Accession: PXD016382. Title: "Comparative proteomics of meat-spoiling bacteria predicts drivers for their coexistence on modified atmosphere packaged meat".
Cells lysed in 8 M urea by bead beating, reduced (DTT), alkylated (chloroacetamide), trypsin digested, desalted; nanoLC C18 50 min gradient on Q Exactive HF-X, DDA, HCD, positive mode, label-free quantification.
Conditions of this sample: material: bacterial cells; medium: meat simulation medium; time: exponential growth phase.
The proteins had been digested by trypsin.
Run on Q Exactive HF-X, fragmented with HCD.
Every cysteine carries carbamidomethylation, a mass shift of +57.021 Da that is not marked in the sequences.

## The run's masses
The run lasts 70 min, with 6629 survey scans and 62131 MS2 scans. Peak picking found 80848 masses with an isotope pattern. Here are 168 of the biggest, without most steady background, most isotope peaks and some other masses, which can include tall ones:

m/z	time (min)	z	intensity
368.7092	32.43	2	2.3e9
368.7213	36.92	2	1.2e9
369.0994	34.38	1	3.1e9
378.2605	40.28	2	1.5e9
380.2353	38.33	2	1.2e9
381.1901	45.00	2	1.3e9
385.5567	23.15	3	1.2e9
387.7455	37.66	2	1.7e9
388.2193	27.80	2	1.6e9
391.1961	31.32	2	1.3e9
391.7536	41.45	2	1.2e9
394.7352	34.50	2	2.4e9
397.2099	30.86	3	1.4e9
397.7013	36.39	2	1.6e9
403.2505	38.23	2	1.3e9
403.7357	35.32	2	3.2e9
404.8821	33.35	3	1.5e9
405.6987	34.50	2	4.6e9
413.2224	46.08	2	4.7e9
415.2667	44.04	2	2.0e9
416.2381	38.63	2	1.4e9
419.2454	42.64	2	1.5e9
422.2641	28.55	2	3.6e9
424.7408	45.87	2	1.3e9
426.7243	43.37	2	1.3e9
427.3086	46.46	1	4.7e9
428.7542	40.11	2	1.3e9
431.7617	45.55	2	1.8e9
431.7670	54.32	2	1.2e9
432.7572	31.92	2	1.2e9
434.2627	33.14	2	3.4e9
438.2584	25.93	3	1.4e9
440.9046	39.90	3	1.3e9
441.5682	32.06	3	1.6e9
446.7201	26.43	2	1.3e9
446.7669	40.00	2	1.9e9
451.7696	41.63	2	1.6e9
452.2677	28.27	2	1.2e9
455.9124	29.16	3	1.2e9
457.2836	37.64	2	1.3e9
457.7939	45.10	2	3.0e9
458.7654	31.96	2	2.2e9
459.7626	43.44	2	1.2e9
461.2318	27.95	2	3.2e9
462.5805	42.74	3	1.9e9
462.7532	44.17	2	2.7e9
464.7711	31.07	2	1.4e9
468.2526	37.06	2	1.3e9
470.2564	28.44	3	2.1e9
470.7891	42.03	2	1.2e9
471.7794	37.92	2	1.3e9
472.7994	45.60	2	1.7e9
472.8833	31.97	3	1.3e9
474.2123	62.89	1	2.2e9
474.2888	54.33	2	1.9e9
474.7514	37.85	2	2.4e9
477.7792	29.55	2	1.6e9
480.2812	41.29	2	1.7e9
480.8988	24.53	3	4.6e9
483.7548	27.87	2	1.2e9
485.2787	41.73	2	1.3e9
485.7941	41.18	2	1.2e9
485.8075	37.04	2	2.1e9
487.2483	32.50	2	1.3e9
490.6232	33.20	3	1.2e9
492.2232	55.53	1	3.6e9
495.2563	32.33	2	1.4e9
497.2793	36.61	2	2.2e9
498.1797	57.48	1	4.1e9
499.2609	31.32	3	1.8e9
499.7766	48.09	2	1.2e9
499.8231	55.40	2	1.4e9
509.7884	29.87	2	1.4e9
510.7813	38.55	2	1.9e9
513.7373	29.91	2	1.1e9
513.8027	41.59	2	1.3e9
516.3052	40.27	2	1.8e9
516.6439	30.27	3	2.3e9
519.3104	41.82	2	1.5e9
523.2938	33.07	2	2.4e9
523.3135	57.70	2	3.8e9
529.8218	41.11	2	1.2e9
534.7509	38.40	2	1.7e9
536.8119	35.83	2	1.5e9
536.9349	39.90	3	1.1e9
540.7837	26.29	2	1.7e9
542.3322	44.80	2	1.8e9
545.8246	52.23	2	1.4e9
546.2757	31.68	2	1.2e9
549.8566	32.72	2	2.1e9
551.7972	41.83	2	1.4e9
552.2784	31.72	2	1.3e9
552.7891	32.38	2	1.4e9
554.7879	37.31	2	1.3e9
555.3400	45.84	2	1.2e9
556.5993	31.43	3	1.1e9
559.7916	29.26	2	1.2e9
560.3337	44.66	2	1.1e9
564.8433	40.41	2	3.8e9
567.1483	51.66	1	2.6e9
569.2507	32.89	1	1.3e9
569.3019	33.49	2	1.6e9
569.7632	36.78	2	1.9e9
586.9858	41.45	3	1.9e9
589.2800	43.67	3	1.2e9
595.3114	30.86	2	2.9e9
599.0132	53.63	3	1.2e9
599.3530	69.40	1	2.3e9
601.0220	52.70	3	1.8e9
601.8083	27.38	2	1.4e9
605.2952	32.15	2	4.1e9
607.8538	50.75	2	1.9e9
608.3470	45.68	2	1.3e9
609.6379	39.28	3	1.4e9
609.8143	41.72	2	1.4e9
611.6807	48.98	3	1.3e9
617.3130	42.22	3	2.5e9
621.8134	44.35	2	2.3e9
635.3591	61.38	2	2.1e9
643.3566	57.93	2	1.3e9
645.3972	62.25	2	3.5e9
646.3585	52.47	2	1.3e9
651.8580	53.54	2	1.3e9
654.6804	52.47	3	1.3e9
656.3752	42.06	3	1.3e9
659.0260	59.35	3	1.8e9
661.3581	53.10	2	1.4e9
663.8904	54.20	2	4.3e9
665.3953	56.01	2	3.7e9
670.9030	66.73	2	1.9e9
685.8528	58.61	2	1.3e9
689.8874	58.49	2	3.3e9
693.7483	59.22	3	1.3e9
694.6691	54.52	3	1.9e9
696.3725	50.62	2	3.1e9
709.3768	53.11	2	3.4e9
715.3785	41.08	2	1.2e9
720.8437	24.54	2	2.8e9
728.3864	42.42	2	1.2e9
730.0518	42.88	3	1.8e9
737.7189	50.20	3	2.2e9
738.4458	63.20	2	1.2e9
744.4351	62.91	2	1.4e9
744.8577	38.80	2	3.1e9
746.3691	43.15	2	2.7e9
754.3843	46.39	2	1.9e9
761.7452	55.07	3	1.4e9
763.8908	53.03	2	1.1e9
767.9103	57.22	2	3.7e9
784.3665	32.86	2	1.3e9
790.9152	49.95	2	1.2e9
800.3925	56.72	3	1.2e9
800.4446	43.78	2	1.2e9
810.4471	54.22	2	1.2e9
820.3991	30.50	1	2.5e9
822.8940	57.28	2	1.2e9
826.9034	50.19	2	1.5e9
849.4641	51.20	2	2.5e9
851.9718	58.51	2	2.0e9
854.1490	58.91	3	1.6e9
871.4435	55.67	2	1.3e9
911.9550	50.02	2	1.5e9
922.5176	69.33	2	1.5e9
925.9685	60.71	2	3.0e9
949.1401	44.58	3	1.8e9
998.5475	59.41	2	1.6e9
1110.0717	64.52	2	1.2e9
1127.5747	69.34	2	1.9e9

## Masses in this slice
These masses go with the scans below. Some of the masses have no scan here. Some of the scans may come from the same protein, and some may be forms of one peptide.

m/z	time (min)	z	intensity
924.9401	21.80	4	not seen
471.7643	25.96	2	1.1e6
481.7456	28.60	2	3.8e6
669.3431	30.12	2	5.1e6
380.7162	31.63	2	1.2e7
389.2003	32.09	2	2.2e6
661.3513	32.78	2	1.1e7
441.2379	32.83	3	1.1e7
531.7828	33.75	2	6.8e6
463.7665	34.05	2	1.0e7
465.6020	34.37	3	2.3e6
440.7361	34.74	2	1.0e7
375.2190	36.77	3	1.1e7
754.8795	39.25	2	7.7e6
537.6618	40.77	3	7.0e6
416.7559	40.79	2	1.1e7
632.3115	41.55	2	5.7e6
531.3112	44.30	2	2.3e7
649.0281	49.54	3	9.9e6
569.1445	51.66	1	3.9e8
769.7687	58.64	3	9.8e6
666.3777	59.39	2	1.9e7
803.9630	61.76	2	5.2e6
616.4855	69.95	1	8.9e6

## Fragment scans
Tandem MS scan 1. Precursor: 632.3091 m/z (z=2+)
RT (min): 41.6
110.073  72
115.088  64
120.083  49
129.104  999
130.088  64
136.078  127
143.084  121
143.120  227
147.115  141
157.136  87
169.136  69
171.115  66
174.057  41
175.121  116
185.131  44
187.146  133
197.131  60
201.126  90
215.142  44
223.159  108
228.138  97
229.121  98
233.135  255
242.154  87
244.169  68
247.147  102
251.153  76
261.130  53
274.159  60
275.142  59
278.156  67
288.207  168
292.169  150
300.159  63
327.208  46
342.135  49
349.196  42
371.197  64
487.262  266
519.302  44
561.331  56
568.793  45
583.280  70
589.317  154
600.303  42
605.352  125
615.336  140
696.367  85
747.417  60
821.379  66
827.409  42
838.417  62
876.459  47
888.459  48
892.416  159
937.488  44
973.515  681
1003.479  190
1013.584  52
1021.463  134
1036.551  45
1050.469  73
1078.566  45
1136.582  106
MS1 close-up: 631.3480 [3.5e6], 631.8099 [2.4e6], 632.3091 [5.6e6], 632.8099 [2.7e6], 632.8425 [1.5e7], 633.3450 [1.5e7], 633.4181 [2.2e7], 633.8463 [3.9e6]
Peptide call: M(ox)IDEENLDIR (strong, 90%)
From: UPF0210 protein RAK27_07590 (RAK27_07590, A0AAW9K5K6)
Assignments: 175.121: y1; 197.131: b2-CH4SO; 233.135: a2; 261.130: b2; 288.207: y2; 371.197: y6-H2O²⁺; 600.303: p-CH4SO²⁺; 888.459: y7; 1003.479: y8
Apparently also in the isolation window: KYPEDIQLMK (2+), giving 147.115: y1; 278.156: y2; 292.169: b2; 519.302: y4; 747.417: y6; 876.459: y7; 973.515: y8; 1136.582: y9

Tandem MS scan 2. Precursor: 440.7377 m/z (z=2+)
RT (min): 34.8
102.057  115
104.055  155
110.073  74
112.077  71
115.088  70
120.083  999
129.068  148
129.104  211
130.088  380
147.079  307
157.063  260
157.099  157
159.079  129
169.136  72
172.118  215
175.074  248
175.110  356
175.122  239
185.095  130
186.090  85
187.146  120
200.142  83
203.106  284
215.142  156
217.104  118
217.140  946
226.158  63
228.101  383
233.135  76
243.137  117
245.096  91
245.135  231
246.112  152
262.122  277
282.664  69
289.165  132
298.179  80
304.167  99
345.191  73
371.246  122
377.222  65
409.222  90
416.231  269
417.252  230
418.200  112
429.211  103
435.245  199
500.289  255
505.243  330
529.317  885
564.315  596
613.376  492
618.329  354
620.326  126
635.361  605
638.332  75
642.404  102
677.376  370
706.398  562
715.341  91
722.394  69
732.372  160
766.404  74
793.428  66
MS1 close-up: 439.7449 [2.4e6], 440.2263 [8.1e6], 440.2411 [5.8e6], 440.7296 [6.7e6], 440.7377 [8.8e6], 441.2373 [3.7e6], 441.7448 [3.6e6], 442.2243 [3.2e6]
Peptide call: SSAAFIER (very strong, 99%)
From: UPF0210 protein RAK27_07590 (RAK27_07590, A0AAW9K5K6)
Assignments: 102.057: immonium E; 120.083: immonium F; 147.079: a2; 157.063: b2-H2O; 175.074: b2; 175.122: y1; 228.101: b3-H2O; 246.112: b3; 282.664: y4²⁺; 304.167: y2; 345.191: y6-NH3²⁺; 417.252: y3; 618.329: y5-NH3; 635.361: y5; 706.398: y6; 793.428: y7

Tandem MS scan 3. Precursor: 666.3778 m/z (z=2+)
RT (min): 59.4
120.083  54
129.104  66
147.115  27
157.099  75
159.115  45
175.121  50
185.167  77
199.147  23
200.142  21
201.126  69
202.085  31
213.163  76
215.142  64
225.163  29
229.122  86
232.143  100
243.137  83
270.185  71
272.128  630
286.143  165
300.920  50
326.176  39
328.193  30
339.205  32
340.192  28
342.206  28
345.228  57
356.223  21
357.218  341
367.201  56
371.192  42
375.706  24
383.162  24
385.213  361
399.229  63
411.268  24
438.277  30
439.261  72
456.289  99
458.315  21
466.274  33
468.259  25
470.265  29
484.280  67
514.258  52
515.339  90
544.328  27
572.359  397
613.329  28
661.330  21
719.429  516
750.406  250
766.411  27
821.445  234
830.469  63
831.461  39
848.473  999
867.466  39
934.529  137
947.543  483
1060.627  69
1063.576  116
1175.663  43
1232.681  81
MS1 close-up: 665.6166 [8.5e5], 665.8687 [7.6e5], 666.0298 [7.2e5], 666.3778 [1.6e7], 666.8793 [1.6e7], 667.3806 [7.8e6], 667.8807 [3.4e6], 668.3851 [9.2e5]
Peptide call: VGDLVEFGGLLGR (very strong, 99%)
From: UPF0210 protein RAK27_07590 (RAK27_07590, A0AAW9K5K6)
Assignments: 120.083: immonium F; 129.104: a2; 157.099: b2; 175.121: y1; 185.167: internal LV-CO; 201.126: internal DL-CO; 213.163: internal LV; 229.122: internal DL; 232.143: y2; 272.128: b3; 286.143: internal GDL; 328.193: internal DLV; 342.206: internal LVE; 345.228: y3; 357.218: a4; 367.201: b4-H2O; 385.213: b4; 456.289: a5; 458.315: y4; 466.274: b5-H2O; 484.280: b5; 515.339: y5; 572.359: y6; 613.329: b6; 719.429: y7; 830.469: y8-H2O; 848.473: y8; 947.543: y9; 1060.627: y10; 1175.663: y11; 1232.681: y12
Apparently also in the isolation window: GVIEIAPLAYMR (2+), giving 270.185: b3; 399.229: b4; 750.406: y6; 821.445: y7; 934.529: y8; 1063.576: y9

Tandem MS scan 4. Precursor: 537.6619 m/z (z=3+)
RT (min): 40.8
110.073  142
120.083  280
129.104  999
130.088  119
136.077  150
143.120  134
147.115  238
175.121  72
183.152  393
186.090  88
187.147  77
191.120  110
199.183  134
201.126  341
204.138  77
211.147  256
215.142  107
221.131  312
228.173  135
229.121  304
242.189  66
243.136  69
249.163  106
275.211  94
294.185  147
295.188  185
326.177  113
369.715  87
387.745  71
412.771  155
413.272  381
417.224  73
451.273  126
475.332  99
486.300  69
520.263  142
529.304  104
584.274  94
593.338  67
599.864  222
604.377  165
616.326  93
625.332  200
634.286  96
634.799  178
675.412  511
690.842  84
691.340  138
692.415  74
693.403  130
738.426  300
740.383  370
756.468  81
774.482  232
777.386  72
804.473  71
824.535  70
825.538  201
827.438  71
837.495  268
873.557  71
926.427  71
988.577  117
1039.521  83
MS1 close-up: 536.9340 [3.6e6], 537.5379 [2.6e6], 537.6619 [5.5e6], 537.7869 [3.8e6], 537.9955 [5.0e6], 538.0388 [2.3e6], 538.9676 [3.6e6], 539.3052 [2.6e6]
Peptide call: VKGQPLDVVAETVKK (very strong, 99%)
From: UPF0210 protein RAK27_07590 (RAK27_07590, A0AAW9K5K6)
Assignments: 129.104: y1-H2O; 130.088: y1-NH3; 147.115: y1; 211.147: b2-NH3; 228.173: b2; 275.211: y2; 326.177: internal PLD; 369.715: b7²⁺; 387.745: y7²⁺; 475.332: y4; 599.864: y11²⁺; 604.377: y5; 675.412: y6; 738.426: b7; 756.468: y7-H2O; 774.482: y7; 837.495: b8; 873.557: y8; 988.577: y9

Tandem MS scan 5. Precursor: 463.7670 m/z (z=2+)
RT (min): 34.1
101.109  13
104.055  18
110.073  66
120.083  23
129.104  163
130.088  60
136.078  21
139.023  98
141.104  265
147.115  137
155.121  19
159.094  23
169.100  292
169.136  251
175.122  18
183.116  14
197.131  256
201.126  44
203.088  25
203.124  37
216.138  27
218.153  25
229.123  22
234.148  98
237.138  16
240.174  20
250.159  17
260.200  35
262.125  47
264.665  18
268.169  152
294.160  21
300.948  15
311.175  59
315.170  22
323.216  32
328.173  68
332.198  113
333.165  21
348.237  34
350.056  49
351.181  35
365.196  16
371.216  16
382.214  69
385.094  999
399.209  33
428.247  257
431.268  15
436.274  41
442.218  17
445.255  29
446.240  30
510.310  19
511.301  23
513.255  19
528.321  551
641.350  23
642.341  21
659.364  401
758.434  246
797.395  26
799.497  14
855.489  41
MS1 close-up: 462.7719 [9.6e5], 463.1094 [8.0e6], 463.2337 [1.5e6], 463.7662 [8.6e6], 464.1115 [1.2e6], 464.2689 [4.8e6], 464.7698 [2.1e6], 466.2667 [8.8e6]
Peptide call: APVMPVNAK (very strong, 99%)
From: UPF0210 protein RAK27_07590 (RAK27_07590, A0AAW9K5K6)
Assignments: 101.109: immonium K; 104.055: immonium M; 129.104: y1-H2O; 130.088: y1-NH3; 141.104: a2; 147.115: y1; 169.100: b2; 169.136: internal PV-CO; 197.131: internal PV; 201.126: y2-NH3; 216.138: y4²⁺; 218.153: y2; 240.174: a3; 250.159: b3-H2O; 264.665: y5²⁺; 268.169: b3; 311.175: internal PVN; 315.170: y3-NH3; 328.173: internal PVM; 332.198: y3; 371.216: a4; 382.214: internal PVNA; 399.209: b4; 428.247: y8²⁺; 431.268: y4; 442.218: internal MPVN; 528.321: y5; 642.341: y6-NH3; 659.364: y6; 758.434: y7; 855.489: y8

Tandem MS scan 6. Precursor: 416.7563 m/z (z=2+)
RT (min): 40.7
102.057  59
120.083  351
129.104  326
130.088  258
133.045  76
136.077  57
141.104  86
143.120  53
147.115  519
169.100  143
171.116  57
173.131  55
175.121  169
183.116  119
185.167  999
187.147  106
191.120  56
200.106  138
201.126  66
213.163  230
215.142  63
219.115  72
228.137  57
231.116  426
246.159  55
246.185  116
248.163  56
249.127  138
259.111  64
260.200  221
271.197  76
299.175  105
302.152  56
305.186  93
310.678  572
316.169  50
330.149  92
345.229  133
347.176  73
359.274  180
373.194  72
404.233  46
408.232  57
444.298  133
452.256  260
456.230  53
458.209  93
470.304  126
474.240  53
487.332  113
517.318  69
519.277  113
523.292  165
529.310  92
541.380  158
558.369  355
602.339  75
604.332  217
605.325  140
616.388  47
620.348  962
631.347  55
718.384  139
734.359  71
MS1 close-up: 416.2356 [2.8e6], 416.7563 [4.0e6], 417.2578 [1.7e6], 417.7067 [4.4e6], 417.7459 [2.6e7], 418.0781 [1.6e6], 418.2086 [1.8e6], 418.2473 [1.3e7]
Peptide call: VIPAFGTK (very strong, 99%)
From: UPF0210 protein RAK27_07590 (RAK27_07590, A0AAW9K5K6)
Assignments: 120.083: immonium F; 129.104: y1-H2O; 130.088: y1-NH3; 141.104: internal PA-CO; 147.115: y1; 169.100: internal PA; 185.167: a2; 191.120: internal AF-CO; 213.163: b2; 219.115: internal AF; 248.163: y2; 305.186: y3; 310.678: y6²⁺; 316.169: internal PAF; 373.194: internal PAFG; 452.256: y4; 474.240: internal PAFGT; 523.292: y5; 602.339: y6-H2O; 620.348: y6

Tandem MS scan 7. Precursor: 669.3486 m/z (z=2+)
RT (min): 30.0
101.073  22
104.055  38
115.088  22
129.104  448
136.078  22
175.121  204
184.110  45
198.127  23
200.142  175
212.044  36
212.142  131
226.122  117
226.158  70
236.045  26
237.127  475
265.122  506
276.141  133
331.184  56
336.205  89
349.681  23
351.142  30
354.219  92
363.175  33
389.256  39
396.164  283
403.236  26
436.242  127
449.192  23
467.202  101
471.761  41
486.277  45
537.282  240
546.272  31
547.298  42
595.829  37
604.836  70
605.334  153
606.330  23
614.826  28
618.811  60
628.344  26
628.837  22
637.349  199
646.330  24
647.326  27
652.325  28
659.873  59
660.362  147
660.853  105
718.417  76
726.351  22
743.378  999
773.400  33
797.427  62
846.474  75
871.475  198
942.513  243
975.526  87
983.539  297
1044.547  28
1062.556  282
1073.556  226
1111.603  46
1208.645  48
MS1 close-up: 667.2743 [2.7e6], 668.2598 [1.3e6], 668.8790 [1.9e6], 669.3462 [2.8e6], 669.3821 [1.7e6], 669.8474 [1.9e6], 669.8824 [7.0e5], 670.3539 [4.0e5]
Peptide call: M(ox)KSEQISETIR (very strong, 99%)
From: UPF0210 protein RAK27_07590 (RAK27_07590, A0AAW9K5K6)
Assignments: 101.073: immonium Q; 104.055: immonium M; 175.121: y1; 212.142: b2-CH4SO; 276.141: b2; 363.175: b3; 389.256: y3; 595.829: y10²⁺; 605.334: y5; 637.349: p-CH4SO²⁺; 718.417: y6; 846.474: y7; 975.526: y8; 1044.547: y9-H2O; 1062.556: y9

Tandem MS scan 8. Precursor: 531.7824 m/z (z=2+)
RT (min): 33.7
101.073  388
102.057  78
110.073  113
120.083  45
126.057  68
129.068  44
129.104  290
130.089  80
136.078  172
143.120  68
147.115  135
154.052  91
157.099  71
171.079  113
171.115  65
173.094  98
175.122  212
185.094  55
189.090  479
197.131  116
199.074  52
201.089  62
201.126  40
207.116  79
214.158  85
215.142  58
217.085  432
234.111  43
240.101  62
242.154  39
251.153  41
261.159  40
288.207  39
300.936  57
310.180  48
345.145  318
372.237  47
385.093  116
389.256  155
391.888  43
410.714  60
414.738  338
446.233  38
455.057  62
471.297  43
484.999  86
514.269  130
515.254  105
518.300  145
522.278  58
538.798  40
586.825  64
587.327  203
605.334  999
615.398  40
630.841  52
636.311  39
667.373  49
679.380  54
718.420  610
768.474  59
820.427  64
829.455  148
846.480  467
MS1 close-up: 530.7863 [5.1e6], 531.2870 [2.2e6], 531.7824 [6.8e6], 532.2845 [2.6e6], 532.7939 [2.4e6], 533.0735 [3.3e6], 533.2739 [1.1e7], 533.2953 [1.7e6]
Compared with scan 7, the neutral mass is about 275.13 Da lighter. Recurring here: that scan's y1, y3, y5, y6 and y7.
Peptide call: SEQISETIR (very strong, 99%)
From: UPF0210 protein RAK27_07590 (RAK27_07590, A0AAW9K5K6)
Assignments: 101.073: immonium Q; 102.057: immonium E; 175.122: y1; 189.090: a2; 197.131: internal TI-H2O; 199.074: b2-H2O; 201.126: internal IS; 214.158: internal QI-CO; 215.142: internal TI; 217.085: b2; 242.154: internal QI; 288.207: y2; 345.145: b3; 389.256: y3; 414.738: y7-H2O²⁺; 518.300: y4; 587.327: y5-H2O; 605.334: y5; 718.420: y6; 829.455: y7-NH3; 846.480: y7

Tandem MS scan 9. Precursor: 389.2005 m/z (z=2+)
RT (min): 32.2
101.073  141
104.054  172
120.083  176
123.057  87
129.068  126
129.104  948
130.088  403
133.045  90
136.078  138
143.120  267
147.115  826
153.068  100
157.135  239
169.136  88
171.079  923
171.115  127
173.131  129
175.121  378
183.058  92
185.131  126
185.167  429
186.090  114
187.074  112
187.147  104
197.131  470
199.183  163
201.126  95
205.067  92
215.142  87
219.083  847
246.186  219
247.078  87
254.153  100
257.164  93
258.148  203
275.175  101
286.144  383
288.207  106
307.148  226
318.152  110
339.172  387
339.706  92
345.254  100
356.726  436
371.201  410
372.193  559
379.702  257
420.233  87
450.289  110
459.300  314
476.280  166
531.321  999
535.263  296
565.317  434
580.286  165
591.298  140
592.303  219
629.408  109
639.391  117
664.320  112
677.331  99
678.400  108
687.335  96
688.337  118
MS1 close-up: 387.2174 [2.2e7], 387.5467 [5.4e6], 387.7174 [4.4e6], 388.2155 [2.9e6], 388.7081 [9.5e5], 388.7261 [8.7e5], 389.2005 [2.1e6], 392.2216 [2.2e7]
Peptide call: DMGEVVK (strong, 90%)
From: UPF0210 protein RAK27_07590 (RAK27_07590, A0AAW9K5K6)
Assignments: 104.054: immonium M; 129.104: y1-H2O; 130.088: y1-NH3; 147.115: y1; 219.083: a2; 246.186: y2; 247.078: b2; 286.144: internal GEV; 345.254: y3; 531.321: y5

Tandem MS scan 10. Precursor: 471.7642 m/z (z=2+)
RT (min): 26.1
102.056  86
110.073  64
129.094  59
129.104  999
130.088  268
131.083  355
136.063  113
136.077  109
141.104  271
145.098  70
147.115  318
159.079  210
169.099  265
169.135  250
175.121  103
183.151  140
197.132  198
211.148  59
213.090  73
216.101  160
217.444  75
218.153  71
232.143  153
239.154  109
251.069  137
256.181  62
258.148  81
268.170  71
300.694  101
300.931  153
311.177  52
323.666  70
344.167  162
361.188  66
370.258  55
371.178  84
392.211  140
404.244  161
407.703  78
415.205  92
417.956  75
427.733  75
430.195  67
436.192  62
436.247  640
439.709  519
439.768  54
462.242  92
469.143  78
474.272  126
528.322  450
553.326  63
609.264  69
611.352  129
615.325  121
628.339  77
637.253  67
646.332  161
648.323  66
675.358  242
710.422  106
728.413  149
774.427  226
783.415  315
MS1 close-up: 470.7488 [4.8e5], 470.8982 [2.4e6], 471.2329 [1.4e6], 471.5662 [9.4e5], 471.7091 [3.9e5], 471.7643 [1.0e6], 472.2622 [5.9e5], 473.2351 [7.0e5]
Compared with scan 5, this peptide measures about 15.99 Da heavier. Shared peaks include that scan's b2, b3, y1, y2 and y5. Moved by the same mass, divided by the ion's charge: scan 5's b4 to 415.205, y6 to 675.358, y7 to 774.427, y8²⁺ to 436.247.
Peptide call: APVM(ox)PVNAK (very strong, 99%)
From: UPF0210 protein RAK27_07590 (RAK27_07590, A0AAW9K5K6)
Assignments: 129.104: y1-H2O; 130.088: y1-NH3; 141.104: a2; 147.115: y1; 169.099: b2; 218.153: y2; 268.170: b3; 311.177: internal PVN; 344.167: internal PVM(ox); 404.244: y8-CH4SO²⁺; 415.205: b4; 427.733: y8-NH3²⁺; 436.247: y8²⁺; 528.322: y5; 675.358: y6; 774.427: y7

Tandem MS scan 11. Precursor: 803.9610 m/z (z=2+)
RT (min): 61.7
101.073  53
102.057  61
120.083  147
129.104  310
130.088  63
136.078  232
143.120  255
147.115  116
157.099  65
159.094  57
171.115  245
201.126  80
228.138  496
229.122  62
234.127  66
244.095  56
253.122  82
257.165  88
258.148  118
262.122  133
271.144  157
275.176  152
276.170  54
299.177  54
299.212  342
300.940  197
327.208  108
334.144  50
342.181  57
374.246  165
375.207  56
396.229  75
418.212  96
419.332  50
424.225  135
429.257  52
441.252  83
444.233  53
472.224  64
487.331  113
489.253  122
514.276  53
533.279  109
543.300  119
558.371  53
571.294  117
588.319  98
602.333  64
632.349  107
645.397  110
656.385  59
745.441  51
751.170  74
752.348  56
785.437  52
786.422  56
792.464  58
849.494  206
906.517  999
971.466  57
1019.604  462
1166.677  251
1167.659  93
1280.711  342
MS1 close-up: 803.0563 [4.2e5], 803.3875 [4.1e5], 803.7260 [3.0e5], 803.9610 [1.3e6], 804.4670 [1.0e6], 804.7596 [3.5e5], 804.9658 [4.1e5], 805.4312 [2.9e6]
Peptide call: AVGVNFIGGFSALVQK (very strong, 99%)
From: UPF0210 protein RAK27_07590 (RAK27_07590, A0AAW9K5K6)
Assignments: 101.073: immonium Q; 120.083: immonium F; 129.104: y1-H2O; 130.088: y1-NH3; 143.120: a2; 147.115: y1; 157.099: internal VG; 171.115: b2; 228.138: b3; 234.127: internal NF-CO; 257.165: y2-H2O; 258.148: y2-NH3; 262.122: internal NF; 271.144: internal GVN; 275.176: y2; 299.212: a4; 327.208: b4; 374.246: y3; 375.207: internal NFI; 418.212: internal GVNF; 424.225: b5-NH3; 441.252: b5; 487.331: y4; 558.371: y5; 571.294: b6-NH3; 588.319: b6; 632.349: y12-NH3²⁺; 645.397: y6; 849.494: y8; 906.517: y9; 1019.604: y10; 1166.677: y11; 1280.711: y12

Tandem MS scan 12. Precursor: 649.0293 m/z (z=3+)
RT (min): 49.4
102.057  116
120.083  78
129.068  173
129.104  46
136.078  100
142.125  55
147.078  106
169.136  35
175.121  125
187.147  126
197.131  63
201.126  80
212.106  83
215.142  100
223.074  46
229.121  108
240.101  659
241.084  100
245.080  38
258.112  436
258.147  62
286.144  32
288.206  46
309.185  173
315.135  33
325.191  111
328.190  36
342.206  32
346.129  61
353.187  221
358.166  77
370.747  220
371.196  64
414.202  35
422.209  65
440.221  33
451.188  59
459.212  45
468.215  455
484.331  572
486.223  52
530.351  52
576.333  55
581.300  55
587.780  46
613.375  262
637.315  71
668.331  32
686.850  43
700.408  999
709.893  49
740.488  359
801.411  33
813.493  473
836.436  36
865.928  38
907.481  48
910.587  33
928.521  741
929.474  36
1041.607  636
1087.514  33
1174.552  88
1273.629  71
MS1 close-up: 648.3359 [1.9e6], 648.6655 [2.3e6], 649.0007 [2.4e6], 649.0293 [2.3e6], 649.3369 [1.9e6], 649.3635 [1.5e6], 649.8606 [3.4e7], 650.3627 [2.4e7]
Peptide call: VGEQIESEYGIPIINKR (strong, 90%)
From: UPF0210 protein RAK27_07590 (RAK27_07590, A0AAW9K5K6)
Assignments: 102.057: immonium E; 129.104: a2; 136.078: immonium Y; 175.121: y1; 258.147: a3; 286.144: b3; 370.747: y6²⁺; 414.202: b4; 530.351: y4; 709.893: y12²⁺; 740.488: y6; 910.587: y8
Apparently also in the isolation window: LTEDLVVSGTFYDKNDK (3+), giving 215.142: b2; 459.212: b4; 1087.514: y9; 1174.552: y10; 1273.629: y11

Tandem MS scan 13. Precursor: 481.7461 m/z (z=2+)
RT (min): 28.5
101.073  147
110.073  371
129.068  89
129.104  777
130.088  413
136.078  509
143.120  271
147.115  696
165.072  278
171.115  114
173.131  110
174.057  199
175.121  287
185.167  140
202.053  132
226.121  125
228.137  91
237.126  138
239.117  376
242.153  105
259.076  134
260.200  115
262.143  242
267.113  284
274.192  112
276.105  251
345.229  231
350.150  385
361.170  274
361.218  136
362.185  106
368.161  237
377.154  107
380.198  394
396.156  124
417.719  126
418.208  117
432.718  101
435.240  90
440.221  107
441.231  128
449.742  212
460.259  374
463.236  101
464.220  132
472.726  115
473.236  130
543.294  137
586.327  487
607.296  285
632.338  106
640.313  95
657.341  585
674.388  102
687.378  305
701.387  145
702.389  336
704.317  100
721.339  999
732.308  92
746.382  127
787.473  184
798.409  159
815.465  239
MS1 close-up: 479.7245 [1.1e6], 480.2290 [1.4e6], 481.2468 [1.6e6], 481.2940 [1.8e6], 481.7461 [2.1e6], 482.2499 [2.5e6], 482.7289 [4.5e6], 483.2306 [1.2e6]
Peptide call: AGINM(ox)DAVR (very strong, 99%)
From: UPF0210 protein RAK27_07590 (RAK27_07590, A0AAW9K5K6)
Assignments: 101.073: a2; 129.068: b2; 175.121: y1; 242.153: b3; 274.192: y2; 345.229: y3; 361.170: y6²⁺; 417.719: y7²⁺; 460.259: y4; 473.236: p-NH3²⁺; 543.294: y5-CH4SO; 607.296: y5; 657.341: y6-CH4SO; 704.317: y6-NH3; 721.339: y6

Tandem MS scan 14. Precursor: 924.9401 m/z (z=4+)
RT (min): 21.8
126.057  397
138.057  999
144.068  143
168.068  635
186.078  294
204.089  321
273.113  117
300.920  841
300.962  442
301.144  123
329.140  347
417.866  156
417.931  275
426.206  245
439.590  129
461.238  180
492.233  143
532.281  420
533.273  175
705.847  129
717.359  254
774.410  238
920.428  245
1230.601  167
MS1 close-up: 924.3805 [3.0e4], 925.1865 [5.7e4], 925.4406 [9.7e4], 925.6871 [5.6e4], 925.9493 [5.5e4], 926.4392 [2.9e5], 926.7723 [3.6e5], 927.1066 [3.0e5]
Peptide call: none found

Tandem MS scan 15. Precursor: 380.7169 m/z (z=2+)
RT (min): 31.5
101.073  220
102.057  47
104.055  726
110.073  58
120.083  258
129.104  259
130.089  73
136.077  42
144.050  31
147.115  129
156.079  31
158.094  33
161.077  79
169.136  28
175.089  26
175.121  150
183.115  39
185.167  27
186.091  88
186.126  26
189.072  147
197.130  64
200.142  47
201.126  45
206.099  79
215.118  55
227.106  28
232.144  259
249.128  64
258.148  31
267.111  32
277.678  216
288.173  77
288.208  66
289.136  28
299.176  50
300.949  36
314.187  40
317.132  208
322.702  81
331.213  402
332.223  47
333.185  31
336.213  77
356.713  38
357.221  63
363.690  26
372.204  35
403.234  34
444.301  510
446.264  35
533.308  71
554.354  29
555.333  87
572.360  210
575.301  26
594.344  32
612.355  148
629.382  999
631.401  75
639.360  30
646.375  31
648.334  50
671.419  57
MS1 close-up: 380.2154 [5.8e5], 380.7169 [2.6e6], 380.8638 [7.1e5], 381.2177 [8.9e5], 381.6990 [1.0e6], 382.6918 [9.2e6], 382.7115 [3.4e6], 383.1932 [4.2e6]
Peptide call: MGQLVGR (very strong, 99%)
From: UPF0210 protein RAK27_07590 (RAK27_07590, A0AAW9K5K6)
Assignments: 101.073: immonium Q; 104.055: immonium M; 158.094: y1-NH3; 161.077: a2; 175.121: y1; 186.091: internal GQ; 189.072: b2; 215.118: y2-NH3; 232.144: y2; 289.136: a3; 299.176: internal GQL; 314.187: y3-NH3; 317.132: b3; 331.213: y3; 372.204: p-NH3²⁺; 444.301: y4; 555.333: y5-NH3; 572.360: y5; 612.355: y6-NH3; 629.382: y6

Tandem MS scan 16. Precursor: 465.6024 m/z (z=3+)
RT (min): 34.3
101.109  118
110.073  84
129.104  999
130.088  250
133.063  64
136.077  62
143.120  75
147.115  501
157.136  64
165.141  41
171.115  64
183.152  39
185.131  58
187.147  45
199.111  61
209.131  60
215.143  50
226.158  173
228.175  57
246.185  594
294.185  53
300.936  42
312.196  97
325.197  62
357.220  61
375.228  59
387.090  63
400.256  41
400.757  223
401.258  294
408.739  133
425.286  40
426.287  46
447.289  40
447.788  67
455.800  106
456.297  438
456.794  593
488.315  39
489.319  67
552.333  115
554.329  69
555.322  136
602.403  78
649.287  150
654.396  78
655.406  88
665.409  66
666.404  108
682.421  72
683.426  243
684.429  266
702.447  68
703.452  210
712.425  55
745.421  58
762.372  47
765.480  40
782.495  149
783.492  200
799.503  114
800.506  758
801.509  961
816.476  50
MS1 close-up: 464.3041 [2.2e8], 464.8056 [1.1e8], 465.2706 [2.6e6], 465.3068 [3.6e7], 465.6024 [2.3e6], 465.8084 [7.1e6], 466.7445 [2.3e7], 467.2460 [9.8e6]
Peptide call: GYDDLKGKTVAVK at M+1 (very weak, 15%) / GGRIPAPIHSFKN at M+1 (very weak, 10%)
Another sequence also explains some of the peaks.
Assignments for the leading candidate: 130.088: y1-NH3; 136.077: immonium Y; 147.115: y1; 246.185: y2; 684.429: y7-H2O; 702.447: y7; 703.452: y7 M+1

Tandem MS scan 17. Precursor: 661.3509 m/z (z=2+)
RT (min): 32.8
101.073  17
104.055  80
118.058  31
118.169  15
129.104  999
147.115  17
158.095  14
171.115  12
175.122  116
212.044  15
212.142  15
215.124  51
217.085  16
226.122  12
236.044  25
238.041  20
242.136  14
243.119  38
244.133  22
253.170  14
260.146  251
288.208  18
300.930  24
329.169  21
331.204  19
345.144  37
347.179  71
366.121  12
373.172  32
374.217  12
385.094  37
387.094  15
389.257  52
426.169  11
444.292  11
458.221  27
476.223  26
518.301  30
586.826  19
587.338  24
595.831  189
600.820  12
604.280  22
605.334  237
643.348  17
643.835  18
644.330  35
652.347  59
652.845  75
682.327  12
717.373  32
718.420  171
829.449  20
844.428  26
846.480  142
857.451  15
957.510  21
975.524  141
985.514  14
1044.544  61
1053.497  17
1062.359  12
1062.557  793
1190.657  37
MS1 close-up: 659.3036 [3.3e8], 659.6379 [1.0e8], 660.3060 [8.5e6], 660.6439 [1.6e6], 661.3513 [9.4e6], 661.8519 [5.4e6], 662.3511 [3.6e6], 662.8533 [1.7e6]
Against scan 7, the neutral mass is about 16.00 Da lighter. Shared peaks include that scan's y1, y3, y5, y6, y7, y8, y9 and y10²⁺. Moved by the same mass: scan 7's b2 to 260.146, b3 to 347.179.
Peptide call: MKSEQISETIR (very strong, 99%)
From: UPF0210 protein RAK27_07590 (RAK27_07590, A0AAW9K5K6)
Assignments: 101.073: immonium Q; 104.055: immonium M; 158.095: y1-NH3; 175.122: y1; 217.085: internal SE; 242.136: b2-H2O; 243.119: b2-NH3; 260.146: b2; 288.208: y2; 329.169: b3-H2O; 345.144: internal SEQ; 347.179: b3; 389.257: y3; 458.221: b8-H2O²⁺; 476.223: b4; 518.301: y4; 586.826: y10-H2O²⁺; 595.831: y10²⁺; 604.280: b5; 605.334: y5; 652.347: p-H2O²⁺; 652.845: p-NH3²⁺; 717.373: b6; 718.420: y6; 829.449: y7-NH3; 846.480: y7; 957.510: y8-H2O; 975.524: y8; 1044.544: y9-H2O; 1062.557: y9; 1190.657: y10
Apparently also in the isolation window: LREEISEQYR (2+), giving 682.327: y5; 857.451: b7; 985.514: b8; 1053.497: y8

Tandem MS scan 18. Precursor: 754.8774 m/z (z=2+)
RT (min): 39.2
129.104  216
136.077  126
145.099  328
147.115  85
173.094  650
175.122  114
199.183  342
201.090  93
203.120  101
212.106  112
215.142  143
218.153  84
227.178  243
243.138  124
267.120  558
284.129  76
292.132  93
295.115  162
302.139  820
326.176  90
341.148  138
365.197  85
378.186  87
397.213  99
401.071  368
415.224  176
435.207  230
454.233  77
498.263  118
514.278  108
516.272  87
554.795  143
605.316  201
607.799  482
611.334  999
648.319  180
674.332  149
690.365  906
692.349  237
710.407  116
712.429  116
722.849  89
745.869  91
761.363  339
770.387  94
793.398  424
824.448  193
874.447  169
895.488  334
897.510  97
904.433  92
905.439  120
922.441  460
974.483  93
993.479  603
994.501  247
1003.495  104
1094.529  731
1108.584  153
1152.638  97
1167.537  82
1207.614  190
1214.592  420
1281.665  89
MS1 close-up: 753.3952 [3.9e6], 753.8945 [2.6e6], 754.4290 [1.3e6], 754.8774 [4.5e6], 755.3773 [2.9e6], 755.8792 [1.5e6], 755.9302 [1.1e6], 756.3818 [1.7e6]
Peptide call: TAELTAETSGLGCAK (very strong, 99%)
From: UPF0210 protein RAK27_07590 (RAK27_07590, A0AAW9K5K6)
Assignments: 129.104: y1-H2O; 145.099: a2; 147.115: y1; 173.094: b2; 201.090: internal AE; 215.142: internal LT; 218.153: y2; 243.138: internal EL; 284.129: b3-H2O; 302.139: b3; 378.186: y3; 397.213: b4-H2O; 415.224: b4; 435.207: y4; 498.263: b5-H2O; 516.272: b5; 605.316: y6; 674.332: y7-H2O; 692.349: y7; 745.869: p-H2O²⁺; 793.398: y8; 904.433: b9; 922.441: y9; 993.479: y10; 1094.529: y11; 1207.614: y12
Apparently also in the isolation window: ILEGTVANVPPQGGR (2+), giving 175.122: y1; 227.178: b2; 514.278: y5; 611.334: y6; 710.407: y7; 824.448: y8; 895.488: y9; 897.510: b9; 1281.665: y13

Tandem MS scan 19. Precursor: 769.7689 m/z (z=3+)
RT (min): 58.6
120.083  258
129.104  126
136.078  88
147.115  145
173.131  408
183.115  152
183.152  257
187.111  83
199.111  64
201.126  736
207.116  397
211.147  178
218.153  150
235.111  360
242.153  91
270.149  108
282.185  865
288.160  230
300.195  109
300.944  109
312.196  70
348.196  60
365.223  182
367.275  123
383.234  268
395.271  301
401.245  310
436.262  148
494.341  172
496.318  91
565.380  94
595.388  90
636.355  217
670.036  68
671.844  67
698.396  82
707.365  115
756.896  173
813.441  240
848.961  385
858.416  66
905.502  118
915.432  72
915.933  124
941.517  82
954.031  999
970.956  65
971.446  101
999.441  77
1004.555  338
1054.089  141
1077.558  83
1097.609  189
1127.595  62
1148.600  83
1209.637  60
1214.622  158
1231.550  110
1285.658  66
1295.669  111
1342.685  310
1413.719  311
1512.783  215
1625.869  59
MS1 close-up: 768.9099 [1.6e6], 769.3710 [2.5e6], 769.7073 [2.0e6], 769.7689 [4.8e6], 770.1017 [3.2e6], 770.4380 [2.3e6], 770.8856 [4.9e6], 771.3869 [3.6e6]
Peptide call: ISVTPIAIVAGASADKDYVAFAK (very strong, 99%)
From: UPF0210 protein RAK27_07590 (RAK27_07590, A0AAW9K5K6)
Assignments: 120.083: immonium F; 129.104: y1-H2O; 136.078: immonium Y; 147.115: y1; 173.131: a2; 183.115: y3²⁺; 183.152: internal PI-CO; 187.111: internal SV; 199.111: internal TP; 201.126: b2; 211.147: internal PI; 218.153: y2; 270.149: internal SVT-H2O; 282.185: b3-H2O; 288.160: internal SVT; 300.195: b3; 312.196: internal TPI; 348.196: y3-NH3; 365.223: y3; 383.234: b4-H2O; 395.271: internal PIAI; 401.245: b4; 436.262: y4; 494.341: internal PIAIV; 565.380: internal PIAIVA; 670.036: y20³⁺; 671.844: y13²⁺; 698.396: y6; 707.365: y14²⁺; 756.896: y15²⁺; 813.441: y16²⁺; 848.961: y17²⁺; 905.502: y18²⁺; 941.517: y8; 954.031: y19²⁺; 1004.555: y20²⁺; 1054.089: y21²⁺; 1097.609: y22²⁺; 1127.595: y10; 1214.622: y11; 1285.658: y12; 1342.685: y13; 1413.719: y14; 1512.783: y15; 1625.869: y16

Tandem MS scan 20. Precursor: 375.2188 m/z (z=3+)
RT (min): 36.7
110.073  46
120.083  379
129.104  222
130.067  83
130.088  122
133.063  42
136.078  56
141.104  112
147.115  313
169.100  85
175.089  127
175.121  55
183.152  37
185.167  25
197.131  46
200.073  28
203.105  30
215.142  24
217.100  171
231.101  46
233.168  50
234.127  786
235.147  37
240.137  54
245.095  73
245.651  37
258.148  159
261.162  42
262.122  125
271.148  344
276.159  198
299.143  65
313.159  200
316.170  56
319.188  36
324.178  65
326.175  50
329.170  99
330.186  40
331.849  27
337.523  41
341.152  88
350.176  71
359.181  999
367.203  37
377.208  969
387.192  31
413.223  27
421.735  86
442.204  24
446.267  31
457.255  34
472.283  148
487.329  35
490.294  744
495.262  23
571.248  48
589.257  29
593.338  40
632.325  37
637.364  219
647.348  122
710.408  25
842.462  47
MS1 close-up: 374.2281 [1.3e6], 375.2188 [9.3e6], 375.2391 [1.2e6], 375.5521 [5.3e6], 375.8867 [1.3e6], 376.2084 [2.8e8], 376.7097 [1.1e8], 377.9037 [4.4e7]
Peptide call: IPAPIHSFKN (strong, 90%)
From: UPF0210 protein RAK27_07590 (RAK27_07590, A0AAW9K5K6)
Assignments: 110.073: immonium H; 120.083: immonium F; 133.063: y1; 183.152: a2; 261.162: y2; 337.523: y9³⁺; 413.223: y7-NH3²⁺; 421.735: y7²⁺; 457.255: y8²⁺; 495.262: y4; 632.325: y5; 842.462: y7

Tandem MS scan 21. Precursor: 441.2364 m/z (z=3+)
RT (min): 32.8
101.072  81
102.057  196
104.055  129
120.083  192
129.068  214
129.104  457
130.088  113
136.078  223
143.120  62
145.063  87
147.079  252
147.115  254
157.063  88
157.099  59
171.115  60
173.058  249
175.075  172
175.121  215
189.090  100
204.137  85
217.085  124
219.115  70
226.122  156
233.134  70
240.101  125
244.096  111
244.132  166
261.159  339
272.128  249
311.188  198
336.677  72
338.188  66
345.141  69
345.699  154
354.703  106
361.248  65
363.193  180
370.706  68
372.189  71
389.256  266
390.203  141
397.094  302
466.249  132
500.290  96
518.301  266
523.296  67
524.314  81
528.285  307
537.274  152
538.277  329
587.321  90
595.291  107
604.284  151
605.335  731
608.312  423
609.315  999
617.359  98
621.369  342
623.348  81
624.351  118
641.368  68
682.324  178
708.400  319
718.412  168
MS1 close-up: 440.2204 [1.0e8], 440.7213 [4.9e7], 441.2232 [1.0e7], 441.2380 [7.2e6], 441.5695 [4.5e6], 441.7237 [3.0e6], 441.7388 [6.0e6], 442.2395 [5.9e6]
Same neutral mass as scan 17, in a different charge state and at about the same time. Shared peaks include scan 17's b5, y1, y3, y4, y5 and y6.
Peptide call: MKSEQISETIR (very strong, 99%)
From: UPF0210 protein RAK27_07590 (RAK27_07590, A0AAW9K5K6)
Assignments: 101.072: immonium Q; 102.057: immonium E; 104.055: immonium M; 175.121: y1; 389.256: y3; 500.290: y4-H2O; 518.301: y4; 587.321: y5-H2O; 604.284: b5; 605.335: y5; 718.412: y6
Apparently also in the isolation window: DGVAFEGGK (2+), giving 147.115: y1; 173.058: b2; 204.137: y2; 261.159: y3; 272.128: b3; 390.203: y4; 537.274: y5; 608.312: y6

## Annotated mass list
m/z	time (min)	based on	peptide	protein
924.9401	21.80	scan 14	unlabelled	-
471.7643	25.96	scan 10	APVM(ox)PVNAK	UPF0210 protein RAK27_07590 (A0AAW9K5K6)
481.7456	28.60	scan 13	AGINM(ox)DAVR	UPF0210 protein RAK27_07590 (A0AAW9K5K6)
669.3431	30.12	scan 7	M(ox)KSEQISETIR	UPF0210 protein RAK27_07590 (A0AAW9K5K6)
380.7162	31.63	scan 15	MGQLVGR	UPF0210 protein RAK27_07590 (A0AAW9K5K6)
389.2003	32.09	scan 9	DMGEVVK	UPF0210 protein RAK27_07590 (A0AAW9K5K6)
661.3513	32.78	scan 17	MKSEQISETIR	UPF0210 protein RAK27_07590 (A0AAW9K5K6)
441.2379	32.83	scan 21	MKSEQISETIR	UPF0210 protein RAK27_07590 (A0AAW9K5K6)
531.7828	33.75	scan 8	SEQISETIR	UPF0210 protein RAK27_07590 (A0AAW9K5K6)
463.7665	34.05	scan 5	APVMPVNAK	UPF0210 protein RAK27_07590 (A0AAW9K5K6)
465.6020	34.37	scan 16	GYDDLKGKTVAVK at M+1 (only a guess)	-
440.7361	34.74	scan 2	SSAAFIER	UPF0210 protein RAK27_07590 (A0AAW9K5K6)
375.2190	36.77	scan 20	IPAPIHSFKN	UPF0210 protein RAK27_07590 (A0AAW9K5K6)
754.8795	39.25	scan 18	TAELTAETSGLGCAK	UPF0210 protein RAK27_07590 (A0AAW9K5K6)
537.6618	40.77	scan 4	VKGQPLDVVAETVKK	UPF0210 protein RAK27_07590 (A0AAW9K5K6)
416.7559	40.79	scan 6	VIPAFGTK	UPF0210 protein RAK27_07590 (A0AAW9K5K6)
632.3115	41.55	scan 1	M(ox)IDEENLDIR	UPF0210 protein RAK27_07590 (A0AAW9K5K6)
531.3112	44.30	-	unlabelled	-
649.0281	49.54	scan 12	VGEQIESEYGIPIINKR	UPF0210 protein RAK27_07590 (A0AAW9K5K6)
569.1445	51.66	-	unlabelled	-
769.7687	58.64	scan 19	ISVTPIAIVAGASADKDYVAFAK	UPF0210 protein RAK27_07590 (A0AAW9K5K6)
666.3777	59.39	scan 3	VGDLVEFGGLLGR	UPF0210 protein RAK27_07590 (A0AAW9K5K6)
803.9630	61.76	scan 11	AVGVNFIGGFSALVQK	UPF0210 protein RAK27_07590 (A0AAW9K5K6)
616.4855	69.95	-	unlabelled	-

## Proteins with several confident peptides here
- Scans 1, 2, 3, 4, 5, 6, 7, 8, 9, 10, 11, 12, 13, 15, 17, 18, 19, 20 and 21: 16 peptides of UPF0210 protein RAK27_07590 (RAK27_07590, A0AAW9K5K6). These scans cover residues 1-21, 58-97, 105-120, 154-169, 171-185, 230-244, 252-258, 401-438 and 442-451 of its 451 residues.